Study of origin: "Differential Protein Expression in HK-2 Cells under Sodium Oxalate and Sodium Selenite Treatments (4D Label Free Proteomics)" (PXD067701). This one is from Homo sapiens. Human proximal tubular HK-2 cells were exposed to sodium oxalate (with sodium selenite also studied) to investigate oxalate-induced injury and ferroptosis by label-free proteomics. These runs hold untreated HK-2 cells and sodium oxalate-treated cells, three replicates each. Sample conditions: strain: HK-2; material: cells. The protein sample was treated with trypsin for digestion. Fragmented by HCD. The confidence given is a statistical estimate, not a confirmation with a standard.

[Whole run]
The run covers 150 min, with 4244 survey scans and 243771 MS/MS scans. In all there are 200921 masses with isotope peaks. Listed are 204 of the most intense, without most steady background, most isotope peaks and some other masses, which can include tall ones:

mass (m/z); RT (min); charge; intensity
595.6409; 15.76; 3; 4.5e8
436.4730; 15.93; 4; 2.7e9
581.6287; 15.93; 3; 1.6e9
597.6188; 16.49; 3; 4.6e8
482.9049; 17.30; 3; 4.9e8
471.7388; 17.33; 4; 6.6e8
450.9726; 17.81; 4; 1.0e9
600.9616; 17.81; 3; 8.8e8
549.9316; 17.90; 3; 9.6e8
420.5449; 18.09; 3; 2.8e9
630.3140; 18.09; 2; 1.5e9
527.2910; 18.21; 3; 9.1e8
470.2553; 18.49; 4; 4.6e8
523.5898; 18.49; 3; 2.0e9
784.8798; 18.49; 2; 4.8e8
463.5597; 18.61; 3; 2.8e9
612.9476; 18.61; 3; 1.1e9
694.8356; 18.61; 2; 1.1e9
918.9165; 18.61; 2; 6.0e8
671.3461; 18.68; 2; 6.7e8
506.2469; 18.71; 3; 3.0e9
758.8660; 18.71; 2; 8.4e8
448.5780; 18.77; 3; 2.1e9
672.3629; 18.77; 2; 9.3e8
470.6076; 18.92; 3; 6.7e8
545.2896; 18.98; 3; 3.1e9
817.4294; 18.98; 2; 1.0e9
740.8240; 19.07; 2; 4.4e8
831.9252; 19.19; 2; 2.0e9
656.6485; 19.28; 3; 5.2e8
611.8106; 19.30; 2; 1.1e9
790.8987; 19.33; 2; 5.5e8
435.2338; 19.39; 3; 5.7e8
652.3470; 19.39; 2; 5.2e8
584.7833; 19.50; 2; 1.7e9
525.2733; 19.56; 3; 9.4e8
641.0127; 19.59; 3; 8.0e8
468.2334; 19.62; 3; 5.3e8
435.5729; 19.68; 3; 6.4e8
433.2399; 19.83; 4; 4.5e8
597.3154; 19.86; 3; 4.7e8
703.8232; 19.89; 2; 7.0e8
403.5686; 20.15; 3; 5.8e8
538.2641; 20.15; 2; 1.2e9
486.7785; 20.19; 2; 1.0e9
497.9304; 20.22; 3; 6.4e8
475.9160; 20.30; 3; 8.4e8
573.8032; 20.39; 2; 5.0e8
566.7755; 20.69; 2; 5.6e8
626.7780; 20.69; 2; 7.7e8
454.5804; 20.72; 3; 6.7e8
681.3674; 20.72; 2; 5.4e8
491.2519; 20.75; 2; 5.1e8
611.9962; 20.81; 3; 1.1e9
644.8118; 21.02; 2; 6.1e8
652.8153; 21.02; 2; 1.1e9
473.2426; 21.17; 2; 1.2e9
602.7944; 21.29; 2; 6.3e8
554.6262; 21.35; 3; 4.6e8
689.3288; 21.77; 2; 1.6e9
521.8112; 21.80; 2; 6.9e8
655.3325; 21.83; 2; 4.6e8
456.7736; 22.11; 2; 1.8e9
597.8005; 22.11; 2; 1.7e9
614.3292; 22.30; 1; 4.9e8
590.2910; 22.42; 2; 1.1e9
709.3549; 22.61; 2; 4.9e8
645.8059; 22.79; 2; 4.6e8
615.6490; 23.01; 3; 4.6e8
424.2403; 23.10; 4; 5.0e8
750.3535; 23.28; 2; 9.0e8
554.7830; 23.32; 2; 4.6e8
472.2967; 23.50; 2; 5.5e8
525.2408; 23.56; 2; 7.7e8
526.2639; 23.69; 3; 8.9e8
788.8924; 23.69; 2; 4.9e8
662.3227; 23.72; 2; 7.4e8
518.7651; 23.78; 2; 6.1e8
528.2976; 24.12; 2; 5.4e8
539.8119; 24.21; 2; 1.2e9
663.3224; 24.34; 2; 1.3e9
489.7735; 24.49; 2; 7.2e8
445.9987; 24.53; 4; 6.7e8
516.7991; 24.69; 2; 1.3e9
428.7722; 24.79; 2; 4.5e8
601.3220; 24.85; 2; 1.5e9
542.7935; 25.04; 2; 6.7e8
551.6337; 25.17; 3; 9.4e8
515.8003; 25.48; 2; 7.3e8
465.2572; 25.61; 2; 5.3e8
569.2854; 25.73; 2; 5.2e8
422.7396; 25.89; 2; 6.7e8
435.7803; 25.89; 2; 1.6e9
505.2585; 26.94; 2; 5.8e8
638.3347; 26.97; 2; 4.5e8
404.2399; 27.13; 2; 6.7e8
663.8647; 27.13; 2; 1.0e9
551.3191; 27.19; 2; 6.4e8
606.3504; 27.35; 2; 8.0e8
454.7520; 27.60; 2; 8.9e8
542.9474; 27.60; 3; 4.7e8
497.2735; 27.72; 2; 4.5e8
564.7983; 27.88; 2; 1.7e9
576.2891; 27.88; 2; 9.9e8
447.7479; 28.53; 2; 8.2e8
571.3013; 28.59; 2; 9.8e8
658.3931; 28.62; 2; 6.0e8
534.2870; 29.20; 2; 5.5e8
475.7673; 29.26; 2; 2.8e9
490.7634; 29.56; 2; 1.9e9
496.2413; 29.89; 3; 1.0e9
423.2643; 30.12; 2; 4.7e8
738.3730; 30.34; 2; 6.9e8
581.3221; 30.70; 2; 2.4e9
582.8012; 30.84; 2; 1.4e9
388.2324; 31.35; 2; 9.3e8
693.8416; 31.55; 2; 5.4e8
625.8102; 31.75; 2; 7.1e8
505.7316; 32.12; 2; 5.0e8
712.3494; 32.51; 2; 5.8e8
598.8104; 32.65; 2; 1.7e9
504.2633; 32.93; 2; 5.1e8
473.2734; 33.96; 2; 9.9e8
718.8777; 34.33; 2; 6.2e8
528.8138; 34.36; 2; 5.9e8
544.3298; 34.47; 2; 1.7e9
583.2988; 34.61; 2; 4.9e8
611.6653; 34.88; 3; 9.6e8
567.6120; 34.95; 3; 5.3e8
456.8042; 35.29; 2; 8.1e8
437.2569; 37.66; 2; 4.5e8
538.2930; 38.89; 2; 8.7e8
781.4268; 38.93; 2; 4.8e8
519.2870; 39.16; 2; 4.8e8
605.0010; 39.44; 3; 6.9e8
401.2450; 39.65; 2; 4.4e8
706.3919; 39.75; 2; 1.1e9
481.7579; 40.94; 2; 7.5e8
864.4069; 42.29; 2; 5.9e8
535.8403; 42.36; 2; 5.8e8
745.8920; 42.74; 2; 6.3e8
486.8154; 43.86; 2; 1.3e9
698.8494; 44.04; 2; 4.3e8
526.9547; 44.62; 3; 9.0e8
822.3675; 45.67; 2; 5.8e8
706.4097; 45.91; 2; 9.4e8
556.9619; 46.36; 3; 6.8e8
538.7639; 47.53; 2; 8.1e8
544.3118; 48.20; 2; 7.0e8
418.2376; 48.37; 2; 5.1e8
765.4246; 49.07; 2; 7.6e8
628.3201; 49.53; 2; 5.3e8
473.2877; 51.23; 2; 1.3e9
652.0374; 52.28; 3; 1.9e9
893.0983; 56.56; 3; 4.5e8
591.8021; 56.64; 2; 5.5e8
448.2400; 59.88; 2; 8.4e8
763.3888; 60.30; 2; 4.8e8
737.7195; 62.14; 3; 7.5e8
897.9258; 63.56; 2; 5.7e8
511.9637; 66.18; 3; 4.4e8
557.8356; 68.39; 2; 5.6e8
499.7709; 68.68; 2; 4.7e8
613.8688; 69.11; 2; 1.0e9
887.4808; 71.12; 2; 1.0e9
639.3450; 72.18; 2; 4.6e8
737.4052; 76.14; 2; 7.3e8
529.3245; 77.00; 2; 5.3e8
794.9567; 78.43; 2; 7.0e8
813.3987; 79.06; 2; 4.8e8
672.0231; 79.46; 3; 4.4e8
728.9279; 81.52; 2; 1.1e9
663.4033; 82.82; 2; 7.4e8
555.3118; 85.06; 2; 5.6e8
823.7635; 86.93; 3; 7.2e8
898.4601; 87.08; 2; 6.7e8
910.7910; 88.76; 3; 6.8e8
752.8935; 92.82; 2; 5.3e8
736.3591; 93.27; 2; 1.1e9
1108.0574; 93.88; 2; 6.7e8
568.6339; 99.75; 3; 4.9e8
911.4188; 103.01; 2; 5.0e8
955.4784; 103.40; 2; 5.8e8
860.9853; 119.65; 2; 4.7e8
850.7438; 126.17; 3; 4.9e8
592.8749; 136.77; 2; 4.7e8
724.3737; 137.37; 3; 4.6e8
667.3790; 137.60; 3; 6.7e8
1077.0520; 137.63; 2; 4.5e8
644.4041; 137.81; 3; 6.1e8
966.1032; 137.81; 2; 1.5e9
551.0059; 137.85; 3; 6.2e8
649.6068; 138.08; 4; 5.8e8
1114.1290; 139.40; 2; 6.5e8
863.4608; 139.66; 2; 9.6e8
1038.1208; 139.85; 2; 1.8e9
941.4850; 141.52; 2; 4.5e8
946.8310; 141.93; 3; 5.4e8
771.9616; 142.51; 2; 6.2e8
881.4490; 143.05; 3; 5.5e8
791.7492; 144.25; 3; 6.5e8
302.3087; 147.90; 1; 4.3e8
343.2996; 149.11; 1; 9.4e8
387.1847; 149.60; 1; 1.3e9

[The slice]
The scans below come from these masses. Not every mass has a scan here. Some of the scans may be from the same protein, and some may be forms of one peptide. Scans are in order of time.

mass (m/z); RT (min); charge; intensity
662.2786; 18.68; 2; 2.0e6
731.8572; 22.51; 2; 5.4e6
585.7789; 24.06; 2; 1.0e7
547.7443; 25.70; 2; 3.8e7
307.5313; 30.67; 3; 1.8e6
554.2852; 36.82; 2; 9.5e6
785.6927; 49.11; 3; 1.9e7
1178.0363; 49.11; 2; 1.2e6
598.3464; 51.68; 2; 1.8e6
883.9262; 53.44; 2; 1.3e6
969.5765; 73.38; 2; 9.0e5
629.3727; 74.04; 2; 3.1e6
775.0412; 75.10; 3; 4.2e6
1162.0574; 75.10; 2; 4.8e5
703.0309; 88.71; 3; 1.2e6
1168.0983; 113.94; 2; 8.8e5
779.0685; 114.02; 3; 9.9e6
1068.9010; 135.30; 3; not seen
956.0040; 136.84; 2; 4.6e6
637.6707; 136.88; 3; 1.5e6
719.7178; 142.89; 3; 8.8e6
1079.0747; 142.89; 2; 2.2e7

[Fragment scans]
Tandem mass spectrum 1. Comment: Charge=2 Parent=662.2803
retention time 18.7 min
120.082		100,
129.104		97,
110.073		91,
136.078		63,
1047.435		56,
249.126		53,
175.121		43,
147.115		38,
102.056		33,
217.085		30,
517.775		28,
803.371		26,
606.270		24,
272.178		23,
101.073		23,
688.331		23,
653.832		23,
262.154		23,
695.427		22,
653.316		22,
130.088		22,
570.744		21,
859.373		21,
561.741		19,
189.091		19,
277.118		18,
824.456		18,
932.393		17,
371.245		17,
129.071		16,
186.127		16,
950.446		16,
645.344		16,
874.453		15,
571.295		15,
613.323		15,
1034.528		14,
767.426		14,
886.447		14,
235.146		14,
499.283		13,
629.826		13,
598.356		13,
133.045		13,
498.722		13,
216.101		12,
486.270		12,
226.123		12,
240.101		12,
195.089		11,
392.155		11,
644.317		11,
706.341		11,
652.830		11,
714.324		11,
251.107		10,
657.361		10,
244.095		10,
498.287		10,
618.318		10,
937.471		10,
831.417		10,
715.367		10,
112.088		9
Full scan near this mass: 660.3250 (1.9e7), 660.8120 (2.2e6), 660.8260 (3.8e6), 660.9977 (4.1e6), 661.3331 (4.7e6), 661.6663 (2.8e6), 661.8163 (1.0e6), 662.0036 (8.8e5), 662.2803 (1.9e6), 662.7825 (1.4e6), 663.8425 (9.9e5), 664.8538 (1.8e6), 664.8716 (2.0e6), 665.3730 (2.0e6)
Labelled peaks: y1 +R at 175.121 | y2 +P at 272.178 | y3 +V at 371.245 | y4 +D at 486.270 | y6 +SD at 688.331 | y7 +D at 803.371 | y8 +E at 932.393 | y9 +D at 1047.435 | b2 +FE at 277.118 | b3 +D at 392.155 | a2 at 249.126 | immonium E at 102.056 | immonium R-NH3 at 112.088 | immonium F at 120.082
Best match: FEDEDSDDVPR
ID confidence: confident
Source protein: RNA-binding protein 25 (RBM25, P49756)

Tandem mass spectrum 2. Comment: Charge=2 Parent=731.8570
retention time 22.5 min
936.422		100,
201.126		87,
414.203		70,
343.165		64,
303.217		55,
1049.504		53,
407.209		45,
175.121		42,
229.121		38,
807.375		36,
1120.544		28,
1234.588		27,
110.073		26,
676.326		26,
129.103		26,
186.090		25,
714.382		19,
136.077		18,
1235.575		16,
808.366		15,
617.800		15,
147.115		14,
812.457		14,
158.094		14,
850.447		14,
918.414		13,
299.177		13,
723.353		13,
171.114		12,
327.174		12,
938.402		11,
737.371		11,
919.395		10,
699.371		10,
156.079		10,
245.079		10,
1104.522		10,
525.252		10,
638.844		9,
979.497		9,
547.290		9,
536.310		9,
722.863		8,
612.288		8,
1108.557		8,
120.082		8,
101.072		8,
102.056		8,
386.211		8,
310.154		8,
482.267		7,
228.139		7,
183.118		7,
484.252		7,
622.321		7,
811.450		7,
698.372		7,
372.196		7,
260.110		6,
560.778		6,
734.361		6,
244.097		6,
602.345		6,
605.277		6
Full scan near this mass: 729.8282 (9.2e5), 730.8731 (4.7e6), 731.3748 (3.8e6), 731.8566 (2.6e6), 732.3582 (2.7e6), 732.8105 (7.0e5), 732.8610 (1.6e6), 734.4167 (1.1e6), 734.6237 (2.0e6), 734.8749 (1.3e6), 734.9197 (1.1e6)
Labelled peaks: y1 +R at 175.121 | y2 +K at 303.217 | y4 +ED at 547.290 | y6 +ME at 807.375 | y7 +E at 936.422 | y8 +I at 1049.504 | y8++ at 525.252 | y9 +A at 1120.544 | y9++ at 560.778 | y10 +N at 1234.588 | y10++ at 617.800 | b2 +DI at 229.121 | b3 +N at 343.165 | b4 +A at 414.203 | y1-NH3 at 158.094 | y7-H2O at 918.414 | y7-NH3 at 919.395 | a2 at 201.126 | a4 at 386.211 | int(NA) at 186.090 | int(IN) at 228.139 | int(ED) at 245.079 | int(INA) at 299.177 | immonium E at 102.056
Best match: DINAIEMEEDKR
ID confidence: confident
Source protein: RNA-binding protein 25 (RBM25, P49756)

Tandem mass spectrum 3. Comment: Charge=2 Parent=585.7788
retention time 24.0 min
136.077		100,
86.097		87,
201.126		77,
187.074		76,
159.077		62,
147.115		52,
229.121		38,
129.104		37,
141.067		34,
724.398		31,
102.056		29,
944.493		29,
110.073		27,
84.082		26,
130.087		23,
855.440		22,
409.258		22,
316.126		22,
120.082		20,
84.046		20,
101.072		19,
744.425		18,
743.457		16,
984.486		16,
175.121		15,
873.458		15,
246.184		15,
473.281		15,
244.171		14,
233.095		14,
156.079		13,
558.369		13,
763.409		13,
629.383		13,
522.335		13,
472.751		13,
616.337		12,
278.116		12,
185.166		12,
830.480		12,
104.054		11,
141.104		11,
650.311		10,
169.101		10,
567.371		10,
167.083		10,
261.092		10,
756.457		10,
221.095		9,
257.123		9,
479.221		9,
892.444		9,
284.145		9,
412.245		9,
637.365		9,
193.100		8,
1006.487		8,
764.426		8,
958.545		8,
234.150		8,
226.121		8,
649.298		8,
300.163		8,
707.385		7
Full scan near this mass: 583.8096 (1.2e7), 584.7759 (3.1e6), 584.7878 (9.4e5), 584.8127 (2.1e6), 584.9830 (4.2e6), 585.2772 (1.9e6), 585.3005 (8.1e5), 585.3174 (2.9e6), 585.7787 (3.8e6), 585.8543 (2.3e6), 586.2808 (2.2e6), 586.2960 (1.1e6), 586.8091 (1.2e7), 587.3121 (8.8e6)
Labelled peaks: y1 +K at 147.115 | y2 +V at 246.184 | y4 +IY at 522.335 | y5 +D at 637.365 | y6 +S at 724.398 | y7 +M at 855.440 | y8 +E at 984.486 | b2 +GE at 187.074 | y1-H2O at 129.104 | y1-NH3 at 130.087 | a2 at 159.077 | int(SDIY) at 479.221 | immonium E-H2O at 84.046 | immonium K-NH3 at 84.082 | immonium L/I at 86.097 | immonium E at 102.056 | immonium M at 104.054 | immonium Y at 136.077
Best match: GEEMSDIYVK
ID confidence: confident
Source protein: Myoferlin (MYOF, Q9NZM1)

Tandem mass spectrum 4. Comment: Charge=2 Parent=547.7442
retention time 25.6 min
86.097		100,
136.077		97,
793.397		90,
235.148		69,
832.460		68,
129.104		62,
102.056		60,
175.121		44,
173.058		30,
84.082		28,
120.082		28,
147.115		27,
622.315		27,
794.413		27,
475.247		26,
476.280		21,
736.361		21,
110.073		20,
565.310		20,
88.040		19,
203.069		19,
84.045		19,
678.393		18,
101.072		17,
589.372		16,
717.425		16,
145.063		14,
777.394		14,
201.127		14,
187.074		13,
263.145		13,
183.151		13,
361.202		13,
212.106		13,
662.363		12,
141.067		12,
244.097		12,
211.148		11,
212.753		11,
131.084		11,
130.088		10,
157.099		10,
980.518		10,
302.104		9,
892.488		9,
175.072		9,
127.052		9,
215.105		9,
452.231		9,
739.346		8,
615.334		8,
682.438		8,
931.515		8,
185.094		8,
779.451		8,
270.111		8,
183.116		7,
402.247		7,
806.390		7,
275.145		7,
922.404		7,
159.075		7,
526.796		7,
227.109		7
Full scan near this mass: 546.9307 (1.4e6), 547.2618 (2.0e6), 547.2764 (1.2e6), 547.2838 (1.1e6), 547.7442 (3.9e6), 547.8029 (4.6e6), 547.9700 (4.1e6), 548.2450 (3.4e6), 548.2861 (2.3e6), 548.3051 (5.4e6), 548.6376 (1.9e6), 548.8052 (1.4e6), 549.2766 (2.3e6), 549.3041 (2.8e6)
Labelled peaks: y1 +R at 175.121 | y2 +W at 361.202 | y3 +N at 475.247 | y4 +F at 622.315 | y5 +N at 736.361 | y6 +G at 793.397 | b2 +DG at 173.058 | b3 +E at 302.104 | a1 at 88.040 | a2 at 145.063 | immonium E-H2O at 84.045 | immonium E at 102.056 | immonium F at 120.082
Best match: DGEGNFNWR
ID confidence: confident
Source protein: Myoferlin (MYOF, Q9NZM1)

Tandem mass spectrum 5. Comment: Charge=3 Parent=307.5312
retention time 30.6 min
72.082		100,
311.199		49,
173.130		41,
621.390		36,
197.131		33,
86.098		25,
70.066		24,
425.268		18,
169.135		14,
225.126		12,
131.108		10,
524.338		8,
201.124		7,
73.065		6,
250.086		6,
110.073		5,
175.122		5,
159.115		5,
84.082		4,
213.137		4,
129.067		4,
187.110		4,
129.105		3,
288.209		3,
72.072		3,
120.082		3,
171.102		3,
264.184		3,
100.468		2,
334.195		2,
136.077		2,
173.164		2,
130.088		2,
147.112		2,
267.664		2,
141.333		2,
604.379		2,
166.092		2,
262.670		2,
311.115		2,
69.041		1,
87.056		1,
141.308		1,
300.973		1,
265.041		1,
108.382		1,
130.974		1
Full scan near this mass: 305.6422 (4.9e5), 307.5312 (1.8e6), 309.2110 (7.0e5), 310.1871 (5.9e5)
Labelled peaks: y1 +R at 175.122 | y2 +L at 288.209 | y3 +H at 425.268 | y3++ at 213.137 | y4 +V at 524.338 | y4++ at 262.670 | y5 +P at 621.390 | y5++ at 311.199 | b2 +VS at 187.110 | a2 at 159.115 | int(PV-CO) at 169.135 | int(SL-CO) at 173.130 | int(PV) at 197.131 | int(SL) at 201.124 | immonium P at 70.066 | immonium V at 72.082 | immonium L/I at 86.098 | immonium H at 110.073
Best match: VSLPVHLR
ID confidence: fairly confident
Source protein: Large ribosomal subunit protein mL39 (MRPL39, Q9NYK5)

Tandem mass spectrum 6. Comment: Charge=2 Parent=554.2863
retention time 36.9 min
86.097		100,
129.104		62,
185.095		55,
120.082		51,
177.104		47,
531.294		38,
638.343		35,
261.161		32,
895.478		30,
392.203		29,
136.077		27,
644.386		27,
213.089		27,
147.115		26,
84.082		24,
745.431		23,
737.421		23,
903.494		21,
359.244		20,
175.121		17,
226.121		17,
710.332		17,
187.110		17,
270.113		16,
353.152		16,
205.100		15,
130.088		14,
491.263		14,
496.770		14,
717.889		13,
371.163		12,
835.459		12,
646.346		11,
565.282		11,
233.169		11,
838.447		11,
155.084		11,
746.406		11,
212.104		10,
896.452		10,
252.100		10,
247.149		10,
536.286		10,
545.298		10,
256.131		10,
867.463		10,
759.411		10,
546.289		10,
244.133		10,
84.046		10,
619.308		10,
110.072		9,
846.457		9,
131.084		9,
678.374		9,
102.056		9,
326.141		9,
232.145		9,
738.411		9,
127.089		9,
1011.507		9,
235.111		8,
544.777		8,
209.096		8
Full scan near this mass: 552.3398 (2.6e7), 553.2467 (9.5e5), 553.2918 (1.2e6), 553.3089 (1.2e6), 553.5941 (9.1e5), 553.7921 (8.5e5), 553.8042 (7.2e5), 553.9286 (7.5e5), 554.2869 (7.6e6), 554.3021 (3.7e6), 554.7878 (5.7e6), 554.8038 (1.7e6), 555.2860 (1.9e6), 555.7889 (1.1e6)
Labelled peaks: y1 +K at 147.115 | y2 +N at 261.161 | y3 +M at 392.203 | y4 +V at 491.263 | y5 +F at 638.343 | y6 +V at 737.421 | y7 +T at 838.447 | y8 +G at 895.478 | y9++ +P at 496.770 | b2 +DP at 213.089 | b3 +G at 270.113 | b4 +T at 371.163 | y1-H2O at 129.104 | y1-NH3 at 130.088 | y2-NH3 at 244.133 | b3-H2O at 252.100 | b4-H2O at 353.152 | a2 at 185.095 | int(PGT) at 256.131 | immonium K-NH3 at 84.082 | immonium F at 120.082
Best match: DPGTVFVMNK
ID confidence: confident
Source protein: Large ribosomal subunit protein mL39 (MRPL39, Q9NYK5)

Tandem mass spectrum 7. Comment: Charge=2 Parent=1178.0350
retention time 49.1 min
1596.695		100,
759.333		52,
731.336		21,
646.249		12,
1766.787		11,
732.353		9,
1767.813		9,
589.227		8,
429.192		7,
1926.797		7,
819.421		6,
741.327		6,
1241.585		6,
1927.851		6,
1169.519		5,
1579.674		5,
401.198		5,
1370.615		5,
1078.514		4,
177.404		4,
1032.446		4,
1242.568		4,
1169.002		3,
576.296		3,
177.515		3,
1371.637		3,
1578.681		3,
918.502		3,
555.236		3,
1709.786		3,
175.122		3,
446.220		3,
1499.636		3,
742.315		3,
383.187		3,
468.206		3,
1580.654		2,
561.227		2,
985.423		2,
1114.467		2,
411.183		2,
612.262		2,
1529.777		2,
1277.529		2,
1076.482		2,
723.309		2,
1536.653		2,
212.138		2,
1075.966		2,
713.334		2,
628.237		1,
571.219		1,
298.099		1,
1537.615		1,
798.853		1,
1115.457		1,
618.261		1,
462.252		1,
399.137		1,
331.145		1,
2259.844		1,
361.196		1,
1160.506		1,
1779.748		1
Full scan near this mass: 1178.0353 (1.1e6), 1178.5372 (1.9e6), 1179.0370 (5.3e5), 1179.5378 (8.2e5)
Labelled peaks: y1 +R at 175.122 | y2 +W at 361.196 | y3 +T at 462.252 | y4 +N at 576.296 | y7 +SGV at 819.421 | y9 +C(cam)V at 1078.514 | y10 +Y at 1241.585 | y11 +E at 1370.615 | y12 +E at 1499.636 | y13 +P at 1596.695 | y13++ at 798.853 | y14 +I at 1709.786 | y15 +G at 1766.787 | y17++ +HC(cam) at 1032.446 | y18++ +S at 1075.966 | b4 at 429.192 | b5 +C(cam) at 589.227 | b6 +G at 646.249 | b7 +I at 759.333 | b9 +PE at 985.423 | b10 +E at 1114.467 | b11 +Y at 1277.529 | b13 +C(cam)V at 1536.653 | b16 +SGV at 1779.748 | y13-H2O at 1578.681 | y13-NH3 at 1579.674 | b4-H2O at 411.183 | b5-H2O at 571.219 | b6-H2O at 628.237 | b7-H2O at 741.327 | a4 at 401.198 | a5 at 561.227 | a7 at 731.336 | p-H2O++ at 1169.002 | p-NH3++ at 1169.519 | int(HC(cam)) at 298.099 | int(C(cam)GI) at 331.145 | int(HC(cam)GI) at 468.206
Best match: FGSHC(cam)GIPEEYC(cam)VSGVNTWR
ID confidence: confident
Source protein: Myoferlin (MYOF, Q9NZM1)

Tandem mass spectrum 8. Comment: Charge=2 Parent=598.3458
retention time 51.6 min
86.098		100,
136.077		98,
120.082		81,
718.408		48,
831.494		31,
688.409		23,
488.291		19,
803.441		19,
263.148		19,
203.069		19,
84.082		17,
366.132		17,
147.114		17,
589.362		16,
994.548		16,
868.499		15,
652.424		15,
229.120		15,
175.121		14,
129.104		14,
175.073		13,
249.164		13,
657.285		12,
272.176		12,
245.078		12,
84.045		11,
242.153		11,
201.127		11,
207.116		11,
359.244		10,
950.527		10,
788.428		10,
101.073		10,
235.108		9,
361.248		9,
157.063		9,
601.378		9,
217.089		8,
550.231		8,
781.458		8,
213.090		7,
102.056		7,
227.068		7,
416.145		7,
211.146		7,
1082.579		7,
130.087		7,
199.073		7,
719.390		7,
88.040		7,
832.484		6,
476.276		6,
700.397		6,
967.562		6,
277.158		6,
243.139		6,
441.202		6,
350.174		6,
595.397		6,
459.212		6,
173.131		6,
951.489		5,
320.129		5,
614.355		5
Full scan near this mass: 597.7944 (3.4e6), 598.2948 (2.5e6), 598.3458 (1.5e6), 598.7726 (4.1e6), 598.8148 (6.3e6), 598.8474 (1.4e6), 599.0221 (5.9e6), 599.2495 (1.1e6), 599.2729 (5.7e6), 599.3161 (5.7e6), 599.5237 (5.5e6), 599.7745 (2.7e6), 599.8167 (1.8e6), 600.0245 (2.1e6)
Labelled peaks: y1 +R at 175.121 | y2 +P at 272.176 | y5 +PLI at 595.397 | y6 +G at 652.424 | y7 +E at 781.458 | y8 +S at 868.499 | y9 +V at 967.562 | y10 +D at 1082.579 | b2 +ID at 229.120 | y9-NH3 at 950.527 | a2 at 201.127 | immonium E-H2O at 84.045 | immonium L/I at 86.098 | immonium D at 88.040 | immonium E at 102.056
Best match: IDVSEGPLIPR
ID confidence: confident
Source protein: Large ribosomal subunit protein mL39 (MRPL39, Q9NYK5)

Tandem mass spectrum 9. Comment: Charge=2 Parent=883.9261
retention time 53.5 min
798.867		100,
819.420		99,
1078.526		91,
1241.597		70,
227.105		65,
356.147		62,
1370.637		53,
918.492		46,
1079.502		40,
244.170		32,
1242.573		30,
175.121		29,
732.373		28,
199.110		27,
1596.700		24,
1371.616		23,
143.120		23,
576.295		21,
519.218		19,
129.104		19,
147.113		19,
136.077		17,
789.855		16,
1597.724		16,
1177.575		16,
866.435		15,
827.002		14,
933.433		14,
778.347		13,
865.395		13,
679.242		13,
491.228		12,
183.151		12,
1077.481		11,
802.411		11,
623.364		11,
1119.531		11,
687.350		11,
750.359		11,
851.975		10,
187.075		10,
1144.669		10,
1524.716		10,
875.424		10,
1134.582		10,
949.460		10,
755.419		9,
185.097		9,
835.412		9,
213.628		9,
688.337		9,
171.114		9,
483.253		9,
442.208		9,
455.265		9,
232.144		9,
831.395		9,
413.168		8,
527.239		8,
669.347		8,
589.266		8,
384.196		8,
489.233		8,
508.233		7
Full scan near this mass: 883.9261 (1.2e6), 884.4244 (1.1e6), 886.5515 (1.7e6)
Relative to scan 7, the neutral mass is about 588.22 Da lighter. The peaks in common include that scan's y1, y4, y7, y9, y10, y11, y13 and y13++. Shifted by that mass: scan 7's b7 to 171.114 (b2 here).
Labelled peaks: y1 +R at 175.121 | y4 +NTW at 576.295 | y6 +GV at 732.373 | y7 +S at 819.420 | y8 +V at 918.492 | y9 +C(cam) at 1078.526 | y10 +Y at 1241.597 | y11 +E at 1370.637 | y13 +PE at 1596.700 | y13++ at 798.867 | b2 +GI at 171.114 | y13-H2O++ at 789.855 | a2 at 143.120 | p-NH3++ at 875.424 | int(PE-CO) at 199.110 | int(PE) at 227.105 | int(PEE) at 356.147 | int(PEEY) at 519.218 | int(PEEYC(cam)) at 679.242 | immonium Y at 136.077
Best match: GIPEEYC(cam)VSGVNTWR
ID confidence: confident
Source protein: Myoferlin (MYOF, Q9NZM1)

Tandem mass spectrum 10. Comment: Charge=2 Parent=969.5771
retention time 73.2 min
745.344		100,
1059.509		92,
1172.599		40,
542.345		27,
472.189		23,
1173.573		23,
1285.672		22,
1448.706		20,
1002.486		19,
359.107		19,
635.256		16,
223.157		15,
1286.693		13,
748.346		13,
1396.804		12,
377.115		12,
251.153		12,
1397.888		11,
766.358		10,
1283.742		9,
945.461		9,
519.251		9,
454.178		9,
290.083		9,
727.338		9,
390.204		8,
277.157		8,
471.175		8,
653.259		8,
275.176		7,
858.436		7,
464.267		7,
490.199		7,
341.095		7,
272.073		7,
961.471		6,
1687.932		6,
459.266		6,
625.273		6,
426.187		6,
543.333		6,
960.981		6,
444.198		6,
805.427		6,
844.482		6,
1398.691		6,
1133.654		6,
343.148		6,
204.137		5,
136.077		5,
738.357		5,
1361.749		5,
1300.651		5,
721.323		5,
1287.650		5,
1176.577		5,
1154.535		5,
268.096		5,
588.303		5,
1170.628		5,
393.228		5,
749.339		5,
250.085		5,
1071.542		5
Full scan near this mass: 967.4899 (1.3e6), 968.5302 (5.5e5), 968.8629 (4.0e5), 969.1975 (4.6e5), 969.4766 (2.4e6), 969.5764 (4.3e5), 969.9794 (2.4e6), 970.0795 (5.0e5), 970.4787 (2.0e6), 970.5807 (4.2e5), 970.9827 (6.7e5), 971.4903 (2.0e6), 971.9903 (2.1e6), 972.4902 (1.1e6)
Labelled peaks: y2 +QK at 275.176 | y10 at 1133.654 | y16++ at 844.482 | b2 +HI at 251.153 | b4 +AA at 393.228 | b5 +A at 464.267 | b10 at 1071.542 | b11 +V at 1170.628 | b12 +L at 1283.742 | b13 +L at 1396.804 | a2 at 223.157
Best match: HIAAAIEVHEVLLPGLQK
ID confidence: tentative
Source protein: Fumarate hydratase, mitochondrial (FH, P07954), if the peptide is right

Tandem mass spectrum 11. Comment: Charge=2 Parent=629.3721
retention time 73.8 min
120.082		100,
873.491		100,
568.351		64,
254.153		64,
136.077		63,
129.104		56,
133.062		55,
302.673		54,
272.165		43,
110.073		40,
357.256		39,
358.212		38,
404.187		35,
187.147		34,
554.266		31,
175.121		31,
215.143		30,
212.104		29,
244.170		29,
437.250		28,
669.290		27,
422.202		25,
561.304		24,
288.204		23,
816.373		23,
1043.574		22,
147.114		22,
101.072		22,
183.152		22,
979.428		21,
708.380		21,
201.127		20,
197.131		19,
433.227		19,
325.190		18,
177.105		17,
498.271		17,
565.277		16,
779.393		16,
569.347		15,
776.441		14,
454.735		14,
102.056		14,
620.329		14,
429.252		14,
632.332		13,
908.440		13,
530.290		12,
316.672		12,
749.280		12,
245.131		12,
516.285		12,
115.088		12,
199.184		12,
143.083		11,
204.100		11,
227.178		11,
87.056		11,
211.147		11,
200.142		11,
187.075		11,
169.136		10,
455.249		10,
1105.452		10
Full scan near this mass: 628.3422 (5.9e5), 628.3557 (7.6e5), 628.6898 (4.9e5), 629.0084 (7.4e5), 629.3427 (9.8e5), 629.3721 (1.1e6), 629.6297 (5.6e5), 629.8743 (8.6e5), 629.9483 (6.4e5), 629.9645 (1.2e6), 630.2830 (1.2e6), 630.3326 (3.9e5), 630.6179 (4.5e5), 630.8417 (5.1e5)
Labelled peaks: y1 +K at 147.114 | y3 +PN at 358.212 | y4 +A at 429.252 | y5 +T at 530.290 | y7 +FV at 776.441 | y8 +P at 873.491 | y8++ at 437.250 | b2 +LT at 215.143 | b3 +G at 272.165 | y1-H2O at 129.104 | b2-H2O at 197.131 | b3-H2O at 254.153 | a2 at 187.147 | a3 at 244.170 | int(PFVTA) at 516.285 | immonium N at 87.056 | immonium F at 120.082
Best match: LTGLPFVTAPNK
ID confidence: confident
Source protein: Fumarate hydratase, mitochondrial (FH, P07954)

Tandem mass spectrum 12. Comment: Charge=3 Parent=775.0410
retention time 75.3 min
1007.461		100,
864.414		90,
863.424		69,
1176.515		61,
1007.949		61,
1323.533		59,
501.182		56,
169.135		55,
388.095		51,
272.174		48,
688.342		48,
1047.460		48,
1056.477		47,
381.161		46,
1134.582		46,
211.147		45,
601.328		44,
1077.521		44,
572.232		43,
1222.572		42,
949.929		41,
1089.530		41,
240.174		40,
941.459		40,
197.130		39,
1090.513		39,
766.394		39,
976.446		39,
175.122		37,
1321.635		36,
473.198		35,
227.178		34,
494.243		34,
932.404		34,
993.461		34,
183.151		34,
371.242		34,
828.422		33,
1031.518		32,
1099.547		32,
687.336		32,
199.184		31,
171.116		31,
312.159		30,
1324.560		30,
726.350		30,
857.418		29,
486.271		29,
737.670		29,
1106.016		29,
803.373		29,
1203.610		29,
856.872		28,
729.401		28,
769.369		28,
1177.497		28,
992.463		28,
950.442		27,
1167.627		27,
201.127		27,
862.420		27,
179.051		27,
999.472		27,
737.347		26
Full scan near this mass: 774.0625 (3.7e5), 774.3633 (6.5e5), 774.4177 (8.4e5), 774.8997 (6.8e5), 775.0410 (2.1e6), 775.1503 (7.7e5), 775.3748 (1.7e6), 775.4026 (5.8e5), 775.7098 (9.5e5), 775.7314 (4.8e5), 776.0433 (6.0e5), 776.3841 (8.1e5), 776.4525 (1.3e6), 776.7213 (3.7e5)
Relative to scan 1, the neutral mass is about 999.56 Da heavier. Shared peaks include scan 1's y1, y2, y3, y4, y6 and y8.
Labelled peaks: y1 +R at 175.122 | y2 +P at 272.174 | y3 +V at 371.242 | y4 +D at 486.271 | y6 +SD at 688.342 | y8 +ED at 932.404 | y11 +FED at 1323.533 | y14++ +FNK at 856.872 | y16++ +SV at 949.929 | y17++ +D at 1007.461 | b2 +LP at 211.147 | b12-H2O++ at 687.336 | a2 at 183.151 | p-NH3+++ at 769.369
Best match: LPVDSVFNKFEDEDSDDVPR
ID confidence: fairly confident
Source protein: RNA-binding protein 25 (RBM25, P49756)

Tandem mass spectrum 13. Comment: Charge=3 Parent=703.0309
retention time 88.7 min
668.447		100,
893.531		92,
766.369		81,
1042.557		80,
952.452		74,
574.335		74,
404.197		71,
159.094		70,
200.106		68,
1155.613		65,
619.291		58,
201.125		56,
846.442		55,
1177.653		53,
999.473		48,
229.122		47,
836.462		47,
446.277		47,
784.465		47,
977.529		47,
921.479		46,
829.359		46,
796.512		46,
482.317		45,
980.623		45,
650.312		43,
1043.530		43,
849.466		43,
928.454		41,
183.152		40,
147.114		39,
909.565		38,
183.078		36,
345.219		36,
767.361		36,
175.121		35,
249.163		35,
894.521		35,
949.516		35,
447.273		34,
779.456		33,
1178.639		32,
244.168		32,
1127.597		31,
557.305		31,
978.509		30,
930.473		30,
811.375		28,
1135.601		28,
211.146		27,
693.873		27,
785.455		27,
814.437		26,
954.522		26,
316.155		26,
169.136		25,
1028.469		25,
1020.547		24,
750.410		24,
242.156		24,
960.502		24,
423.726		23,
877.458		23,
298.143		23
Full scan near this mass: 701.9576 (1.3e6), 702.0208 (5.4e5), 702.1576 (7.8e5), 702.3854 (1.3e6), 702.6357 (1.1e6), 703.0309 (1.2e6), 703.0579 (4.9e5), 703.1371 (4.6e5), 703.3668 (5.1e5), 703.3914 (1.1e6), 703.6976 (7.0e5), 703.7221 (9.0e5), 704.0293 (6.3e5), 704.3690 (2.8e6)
Labelled peaks: y1 +K at 147.114 | y3 +PC(cam) at 404.197 | y5 +TN at 619.291 | y6 +F at 766.369 | y7 +W at 952.452 | y10++ +SFL at 650.312 | b2 +LP at 211.146 | b9 at 1042.557 | b10 +L at 1155.613 | b8-H2O at 877.458 | a2 at 183.152 | immonium W at 159.094
Best match: LPNRPETSFLWFTNPC(cam)K
ID confidence: fairly confident
Source protein: Myoferlin (MYOF, Q9NZM1)

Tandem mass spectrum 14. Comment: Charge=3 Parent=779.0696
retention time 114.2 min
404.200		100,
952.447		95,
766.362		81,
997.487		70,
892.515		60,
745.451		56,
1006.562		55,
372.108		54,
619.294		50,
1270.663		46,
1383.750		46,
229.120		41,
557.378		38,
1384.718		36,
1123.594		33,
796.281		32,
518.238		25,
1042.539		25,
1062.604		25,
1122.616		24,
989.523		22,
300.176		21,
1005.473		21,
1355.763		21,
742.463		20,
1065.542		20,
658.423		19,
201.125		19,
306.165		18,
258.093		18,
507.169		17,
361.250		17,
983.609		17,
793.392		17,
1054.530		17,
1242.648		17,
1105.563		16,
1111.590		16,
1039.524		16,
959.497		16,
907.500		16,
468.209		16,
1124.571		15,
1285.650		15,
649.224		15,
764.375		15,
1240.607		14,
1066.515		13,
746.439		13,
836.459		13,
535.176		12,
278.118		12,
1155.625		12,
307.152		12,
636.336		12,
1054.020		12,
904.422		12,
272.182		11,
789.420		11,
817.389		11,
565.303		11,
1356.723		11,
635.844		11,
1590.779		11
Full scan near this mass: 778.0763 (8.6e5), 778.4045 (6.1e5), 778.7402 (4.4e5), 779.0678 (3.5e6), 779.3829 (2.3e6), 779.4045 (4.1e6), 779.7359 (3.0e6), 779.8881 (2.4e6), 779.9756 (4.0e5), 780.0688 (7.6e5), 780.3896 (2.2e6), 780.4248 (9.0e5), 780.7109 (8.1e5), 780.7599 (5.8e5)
Compared with scan 13, this peptide measures about 228.12 Da heavier. Recurring here: that scan's y3, y5, y6 and y7. Moved by the same mass: that scan's b9 to 1270.663 (b11 here), b10 to 1383.750 (b12 here).
Labelled peaks: y2 +C(cam)K at 307.152 | y3 +P at 404.200 | y4 +N at 518.238 | y5 +T at 619.294 | y6 +F at 766.362 | y7 +W at 952.447 | y8 +L at 1065.542 | y16++ at 997.487 | y17++ +L at 1054.020 | b2 +LD at 229.120 | b10 at 1123.594 | b11 +F at 1270.663 | b11++ at 635.844 | b12 +L at 1383.750 | y7-NH3++ at 468.209 | b7-NH3 at 789.420 | b10-H2O at 1105.563 | a2 at 201.125 | y17++ iso1 at 1054.530
Best match: LDLPNRPETSFLWFTNPC(cam)K
ID confidence: confident
Source protein: Myoferlin (MYOF, Q9NZM1)

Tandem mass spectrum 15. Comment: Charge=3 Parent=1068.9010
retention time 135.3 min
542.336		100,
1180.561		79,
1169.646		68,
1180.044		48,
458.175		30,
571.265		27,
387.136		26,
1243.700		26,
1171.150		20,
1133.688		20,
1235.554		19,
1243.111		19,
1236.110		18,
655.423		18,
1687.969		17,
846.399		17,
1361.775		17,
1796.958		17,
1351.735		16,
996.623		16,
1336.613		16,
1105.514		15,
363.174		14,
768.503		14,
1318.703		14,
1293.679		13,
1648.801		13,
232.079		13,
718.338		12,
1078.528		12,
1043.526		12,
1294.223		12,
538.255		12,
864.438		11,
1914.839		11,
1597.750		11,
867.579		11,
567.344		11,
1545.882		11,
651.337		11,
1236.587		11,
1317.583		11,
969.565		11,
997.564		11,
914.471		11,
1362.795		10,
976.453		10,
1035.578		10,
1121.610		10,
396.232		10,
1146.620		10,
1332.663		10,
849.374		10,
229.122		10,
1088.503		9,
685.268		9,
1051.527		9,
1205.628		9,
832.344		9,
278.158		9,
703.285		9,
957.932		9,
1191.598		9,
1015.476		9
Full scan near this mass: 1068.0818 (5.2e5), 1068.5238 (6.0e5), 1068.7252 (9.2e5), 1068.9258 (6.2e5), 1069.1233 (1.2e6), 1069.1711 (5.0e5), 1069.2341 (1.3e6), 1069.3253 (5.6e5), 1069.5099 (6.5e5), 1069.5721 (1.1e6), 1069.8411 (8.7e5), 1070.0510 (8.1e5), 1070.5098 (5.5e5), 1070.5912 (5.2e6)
Labelled peaks: y5 at 542.336 | y6 +L at 655.423 | y7 +L at 768.503 | y8 +V at 867.579 | y9 +E at 996.623 | y10 +H at 1133.688 | y10++ at 567.344 | y12 +EV at 1361.775 | y14 +AI at 1545.882 | y16 +AA at 1687.969 | y18++ +HI at 969.565 | y22++ at 1169.646 | int(PTAMHI) at 651.337
Best match: SQSSNDTFPTAMHIAAAIEVHEVLLPGLQK
ID confidence: fairly confident
Source protein: Fumarate hydratase, mitochondrial (FH, P07954)

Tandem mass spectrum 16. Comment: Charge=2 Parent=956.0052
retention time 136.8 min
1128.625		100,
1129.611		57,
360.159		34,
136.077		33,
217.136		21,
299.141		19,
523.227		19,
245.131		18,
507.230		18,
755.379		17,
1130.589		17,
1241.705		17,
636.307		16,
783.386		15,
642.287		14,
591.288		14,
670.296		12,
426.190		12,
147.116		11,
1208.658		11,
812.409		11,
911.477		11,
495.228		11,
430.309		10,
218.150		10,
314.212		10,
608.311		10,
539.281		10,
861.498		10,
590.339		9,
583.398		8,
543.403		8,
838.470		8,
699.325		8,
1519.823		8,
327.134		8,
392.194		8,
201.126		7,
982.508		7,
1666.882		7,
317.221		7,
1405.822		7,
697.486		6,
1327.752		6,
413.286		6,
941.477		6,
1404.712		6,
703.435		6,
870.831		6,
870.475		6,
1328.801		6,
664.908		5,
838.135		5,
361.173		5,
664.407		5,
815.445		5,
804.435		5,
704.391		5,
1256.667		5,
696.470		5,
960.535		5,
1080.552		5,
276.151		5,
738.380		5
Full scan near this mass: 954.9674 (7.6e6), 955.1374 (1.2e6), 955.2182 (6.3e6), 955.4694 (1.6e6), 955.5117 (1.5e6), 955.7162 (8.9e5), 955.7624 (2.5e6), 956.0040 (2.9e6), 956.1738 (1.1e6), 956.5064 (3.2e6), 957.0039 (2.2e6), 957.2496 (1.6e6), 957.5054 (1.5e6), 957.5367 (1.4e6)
Labelled peaks: y1 +K at 147.116 | y2 +A at 218.150 | y3 +V at 317.221 | y4 +I at 430.309 | y5 +C(cam) at 590.339 | y6 +L at 703.435 | y8 +EQ at 960.535 | y10 +PA at 1128.625 | y11 +L at 1241.705 | y13 +DY at 1519.823 | y14 +F at 1666.882 | b2 +FP at 245.131 | b3 +F at 392.194 | b4 +D at 507.230 | b5 +Y at 670.296 | b6 +L at 783.386 | y2-NH3 at 201.126 | y4-NH3 at 413.286 | a2 at 217.136 | int(PFD) at 360.159 | int(PFDY) at 523.227 | int(PFDYL) at 636.307 | int(PAEQLC(cam)) at 699.325 | immonium Y at 136.077
Best match: FPFDYLPAEQLC(cam)IVAK
ID confidence: confident
Source protein: Myoferlin (MYOF, Q9NZM1)

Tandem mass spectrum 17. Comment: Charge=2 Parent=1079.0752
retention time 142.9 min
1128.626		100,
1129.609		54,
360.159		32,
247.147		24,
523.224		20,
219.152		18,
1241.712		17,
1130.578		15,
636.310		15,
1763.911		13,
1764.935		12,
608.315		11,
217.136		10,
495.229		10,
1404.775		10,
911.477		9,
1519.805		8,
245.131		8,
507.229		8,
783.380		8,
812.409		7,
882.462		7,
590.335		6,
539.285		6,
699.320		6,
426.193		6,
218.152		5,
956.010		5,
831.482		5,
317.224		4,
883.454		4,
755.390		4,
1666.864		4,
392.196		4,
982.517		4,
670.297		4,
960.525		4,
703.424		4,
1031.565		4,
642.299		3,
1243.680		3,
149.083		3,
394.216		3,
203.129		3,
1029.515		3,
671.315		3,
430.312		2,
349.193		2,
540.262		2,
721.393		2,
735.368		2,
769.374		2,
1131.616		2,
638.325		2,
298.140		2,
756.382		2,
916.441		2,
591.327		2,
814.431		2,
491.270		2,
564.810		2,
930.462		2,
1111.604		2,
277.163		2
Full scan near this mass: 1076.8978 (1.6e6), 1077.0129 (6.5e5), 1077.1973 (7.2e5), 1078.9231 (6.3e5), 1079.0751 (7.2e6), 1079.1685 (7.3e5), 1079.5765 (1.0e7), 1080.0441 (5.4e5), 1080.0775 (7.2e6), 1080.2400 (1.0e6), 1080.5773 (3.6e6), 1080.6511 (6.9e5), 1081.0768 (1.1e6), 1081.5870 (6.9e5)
Relative to scan 16, the neutral mass is about 246.14 Da heavier. Shared peaks include that scan's y4, y5, y6, y8, y10, y11, y13 and y14. Moved by the same mass: that scan's b2 to 491.270 (b4 here), b5 to 916.441 (b7 here), b6 to 1029.515 (b8 here).
Labelled peaks: y2 +AK at 218.152 | y3 +V at 317.224 | y4 +I at 430.312 | y5 +C(cam) at 590.335 | y6 +L at 703.424 | y7 +Q at 831.482 | y8 +E at 960.525 | y9 +A at 1031.565 | y10 +P at 1128.626 | y10++ at 564.810 | y11 +L at 1241.712 | y12 +Y at 1404.775 | y13 +D at 1519.805 | y14 +F at 1666.864 | y15 +P at 1763.911 | y15++ at 882.462 | y16++ +F at 956.010 | b2 +FV at 247.147 | b3 +F at 394.216 | b4 +P at 491.270 | b7 +FDY at 916.441 | b8 +L at 1029.515 | y10-NH3 at 1111.604 | b6-H2O at 735.368 | a2 at 219.152 | int(FP-CO) at 217.136 | int(FP) at 245.131 | int(PAE) at 298.140 | int(PFD) at 360.159 | int(FPFD) at 507.229 | int(PFDY) at 523.224 | int(PAEQL) at 539.285 | int(PFDYL) at 636.310 | int(PAEQLC(cam)) at 699.320
Best match: FVFPFDYLPAEQLC(cam)IVAK
ID confidence: confident
Source protein: Myoferlin (MYOF, Q9NZM1)

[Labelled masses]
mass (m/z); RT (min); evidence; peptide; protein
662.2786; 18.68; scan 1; FEDEDSDDVPR; RBM25
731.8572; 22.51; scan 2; DINAIEMEEDKR; RBM25
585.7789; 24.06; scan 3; GEEMSDIYVK; MYOF
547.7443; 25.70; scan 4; DGEGNFNWR; MYOF
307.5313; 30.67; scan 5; VSLPVHLR; MRPL39
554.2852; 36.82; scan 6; DPGTVFVMNK; MRPL39
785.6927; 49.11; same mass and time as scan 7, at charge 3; FGSHC(cam)GIPEEYC(cam)VSGVNTWR; MYOF
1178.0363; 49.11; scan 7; FGSHC(cam)GIPEEYC(cam)VSGVNTWR; MYOF
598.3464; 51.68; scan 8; IDVSEGPLIPR; MRPL39
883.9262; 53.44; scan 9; GIPEEYC(cam)VSGVNTWR; MYOF
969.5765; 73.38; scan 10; HIAAAIEVHEVLLPGLQK (only a guess); FH, if the peptide is right
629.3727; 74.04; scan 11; LTGLPFVTAPNK; FH
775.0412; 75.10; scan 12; LPVDSVFNKFEDEDSDDVPR; RBM25
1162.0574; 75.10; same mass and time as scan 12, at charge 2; LPVDSVFNKFEDEDSDDVPR; RBM25
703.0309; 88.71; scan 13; LPNRPETSFLWFTNPC(cam)K; MYOF
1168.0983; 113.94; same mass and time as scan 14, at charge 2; LDLPNRPETSFLWFTNPC(cam)K; MYOF
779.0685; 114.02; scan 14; LDLPNRPETSFLWFTNPC(cam)K; MYOF
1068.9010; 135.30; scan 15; SQSSNDTFPTAMHIAAAIEVHEVLLPGLQK; FH
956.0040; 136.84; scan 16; FPFDYLPAEQLC(cam)IVAK; MYOF
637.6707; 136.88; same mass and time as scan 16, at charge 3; FPFDYLPAEQLC(cam)IVAK; MYOF
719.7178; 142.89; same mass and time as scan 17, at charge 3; FVFPFDYLPAEQLC(cam)IVAK; MYOF
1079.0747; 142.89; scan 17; FVFPFDYLPAEQLC(cam)IVAK; MYOF

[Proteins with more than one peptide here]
- Scans 1, 2 and 12: 3 peptides of RNA-binding protein 25 (RBM25, P49756). These scans cover residues 263-274 and 689-708 of its 843 residues.
- Scans 3, 4, 7, 9, 13, 14, 16 and 17: 8 peptides of Myoferlin (MYOF, Q9NZM1). These scans cover residues 1649-1668, 1809-1818, 1839-1865 and 1996-2014 of its 2061 residues.
- Scans 5, 6 and 8: 3 peptides of Large ribosomal subunit protein mL39 (MRPL39, Q9NYK5). These scans cover residues 74-83, 261-271 and 300-307 of its 338 residues.
- Scans 11 and 15: 2 peptides of Fumarate hydratase, mitochondrial (FH, P07954). These scans cover residues 184-213 and 300-311 of its 510 residues. Scan 10 may belong here too.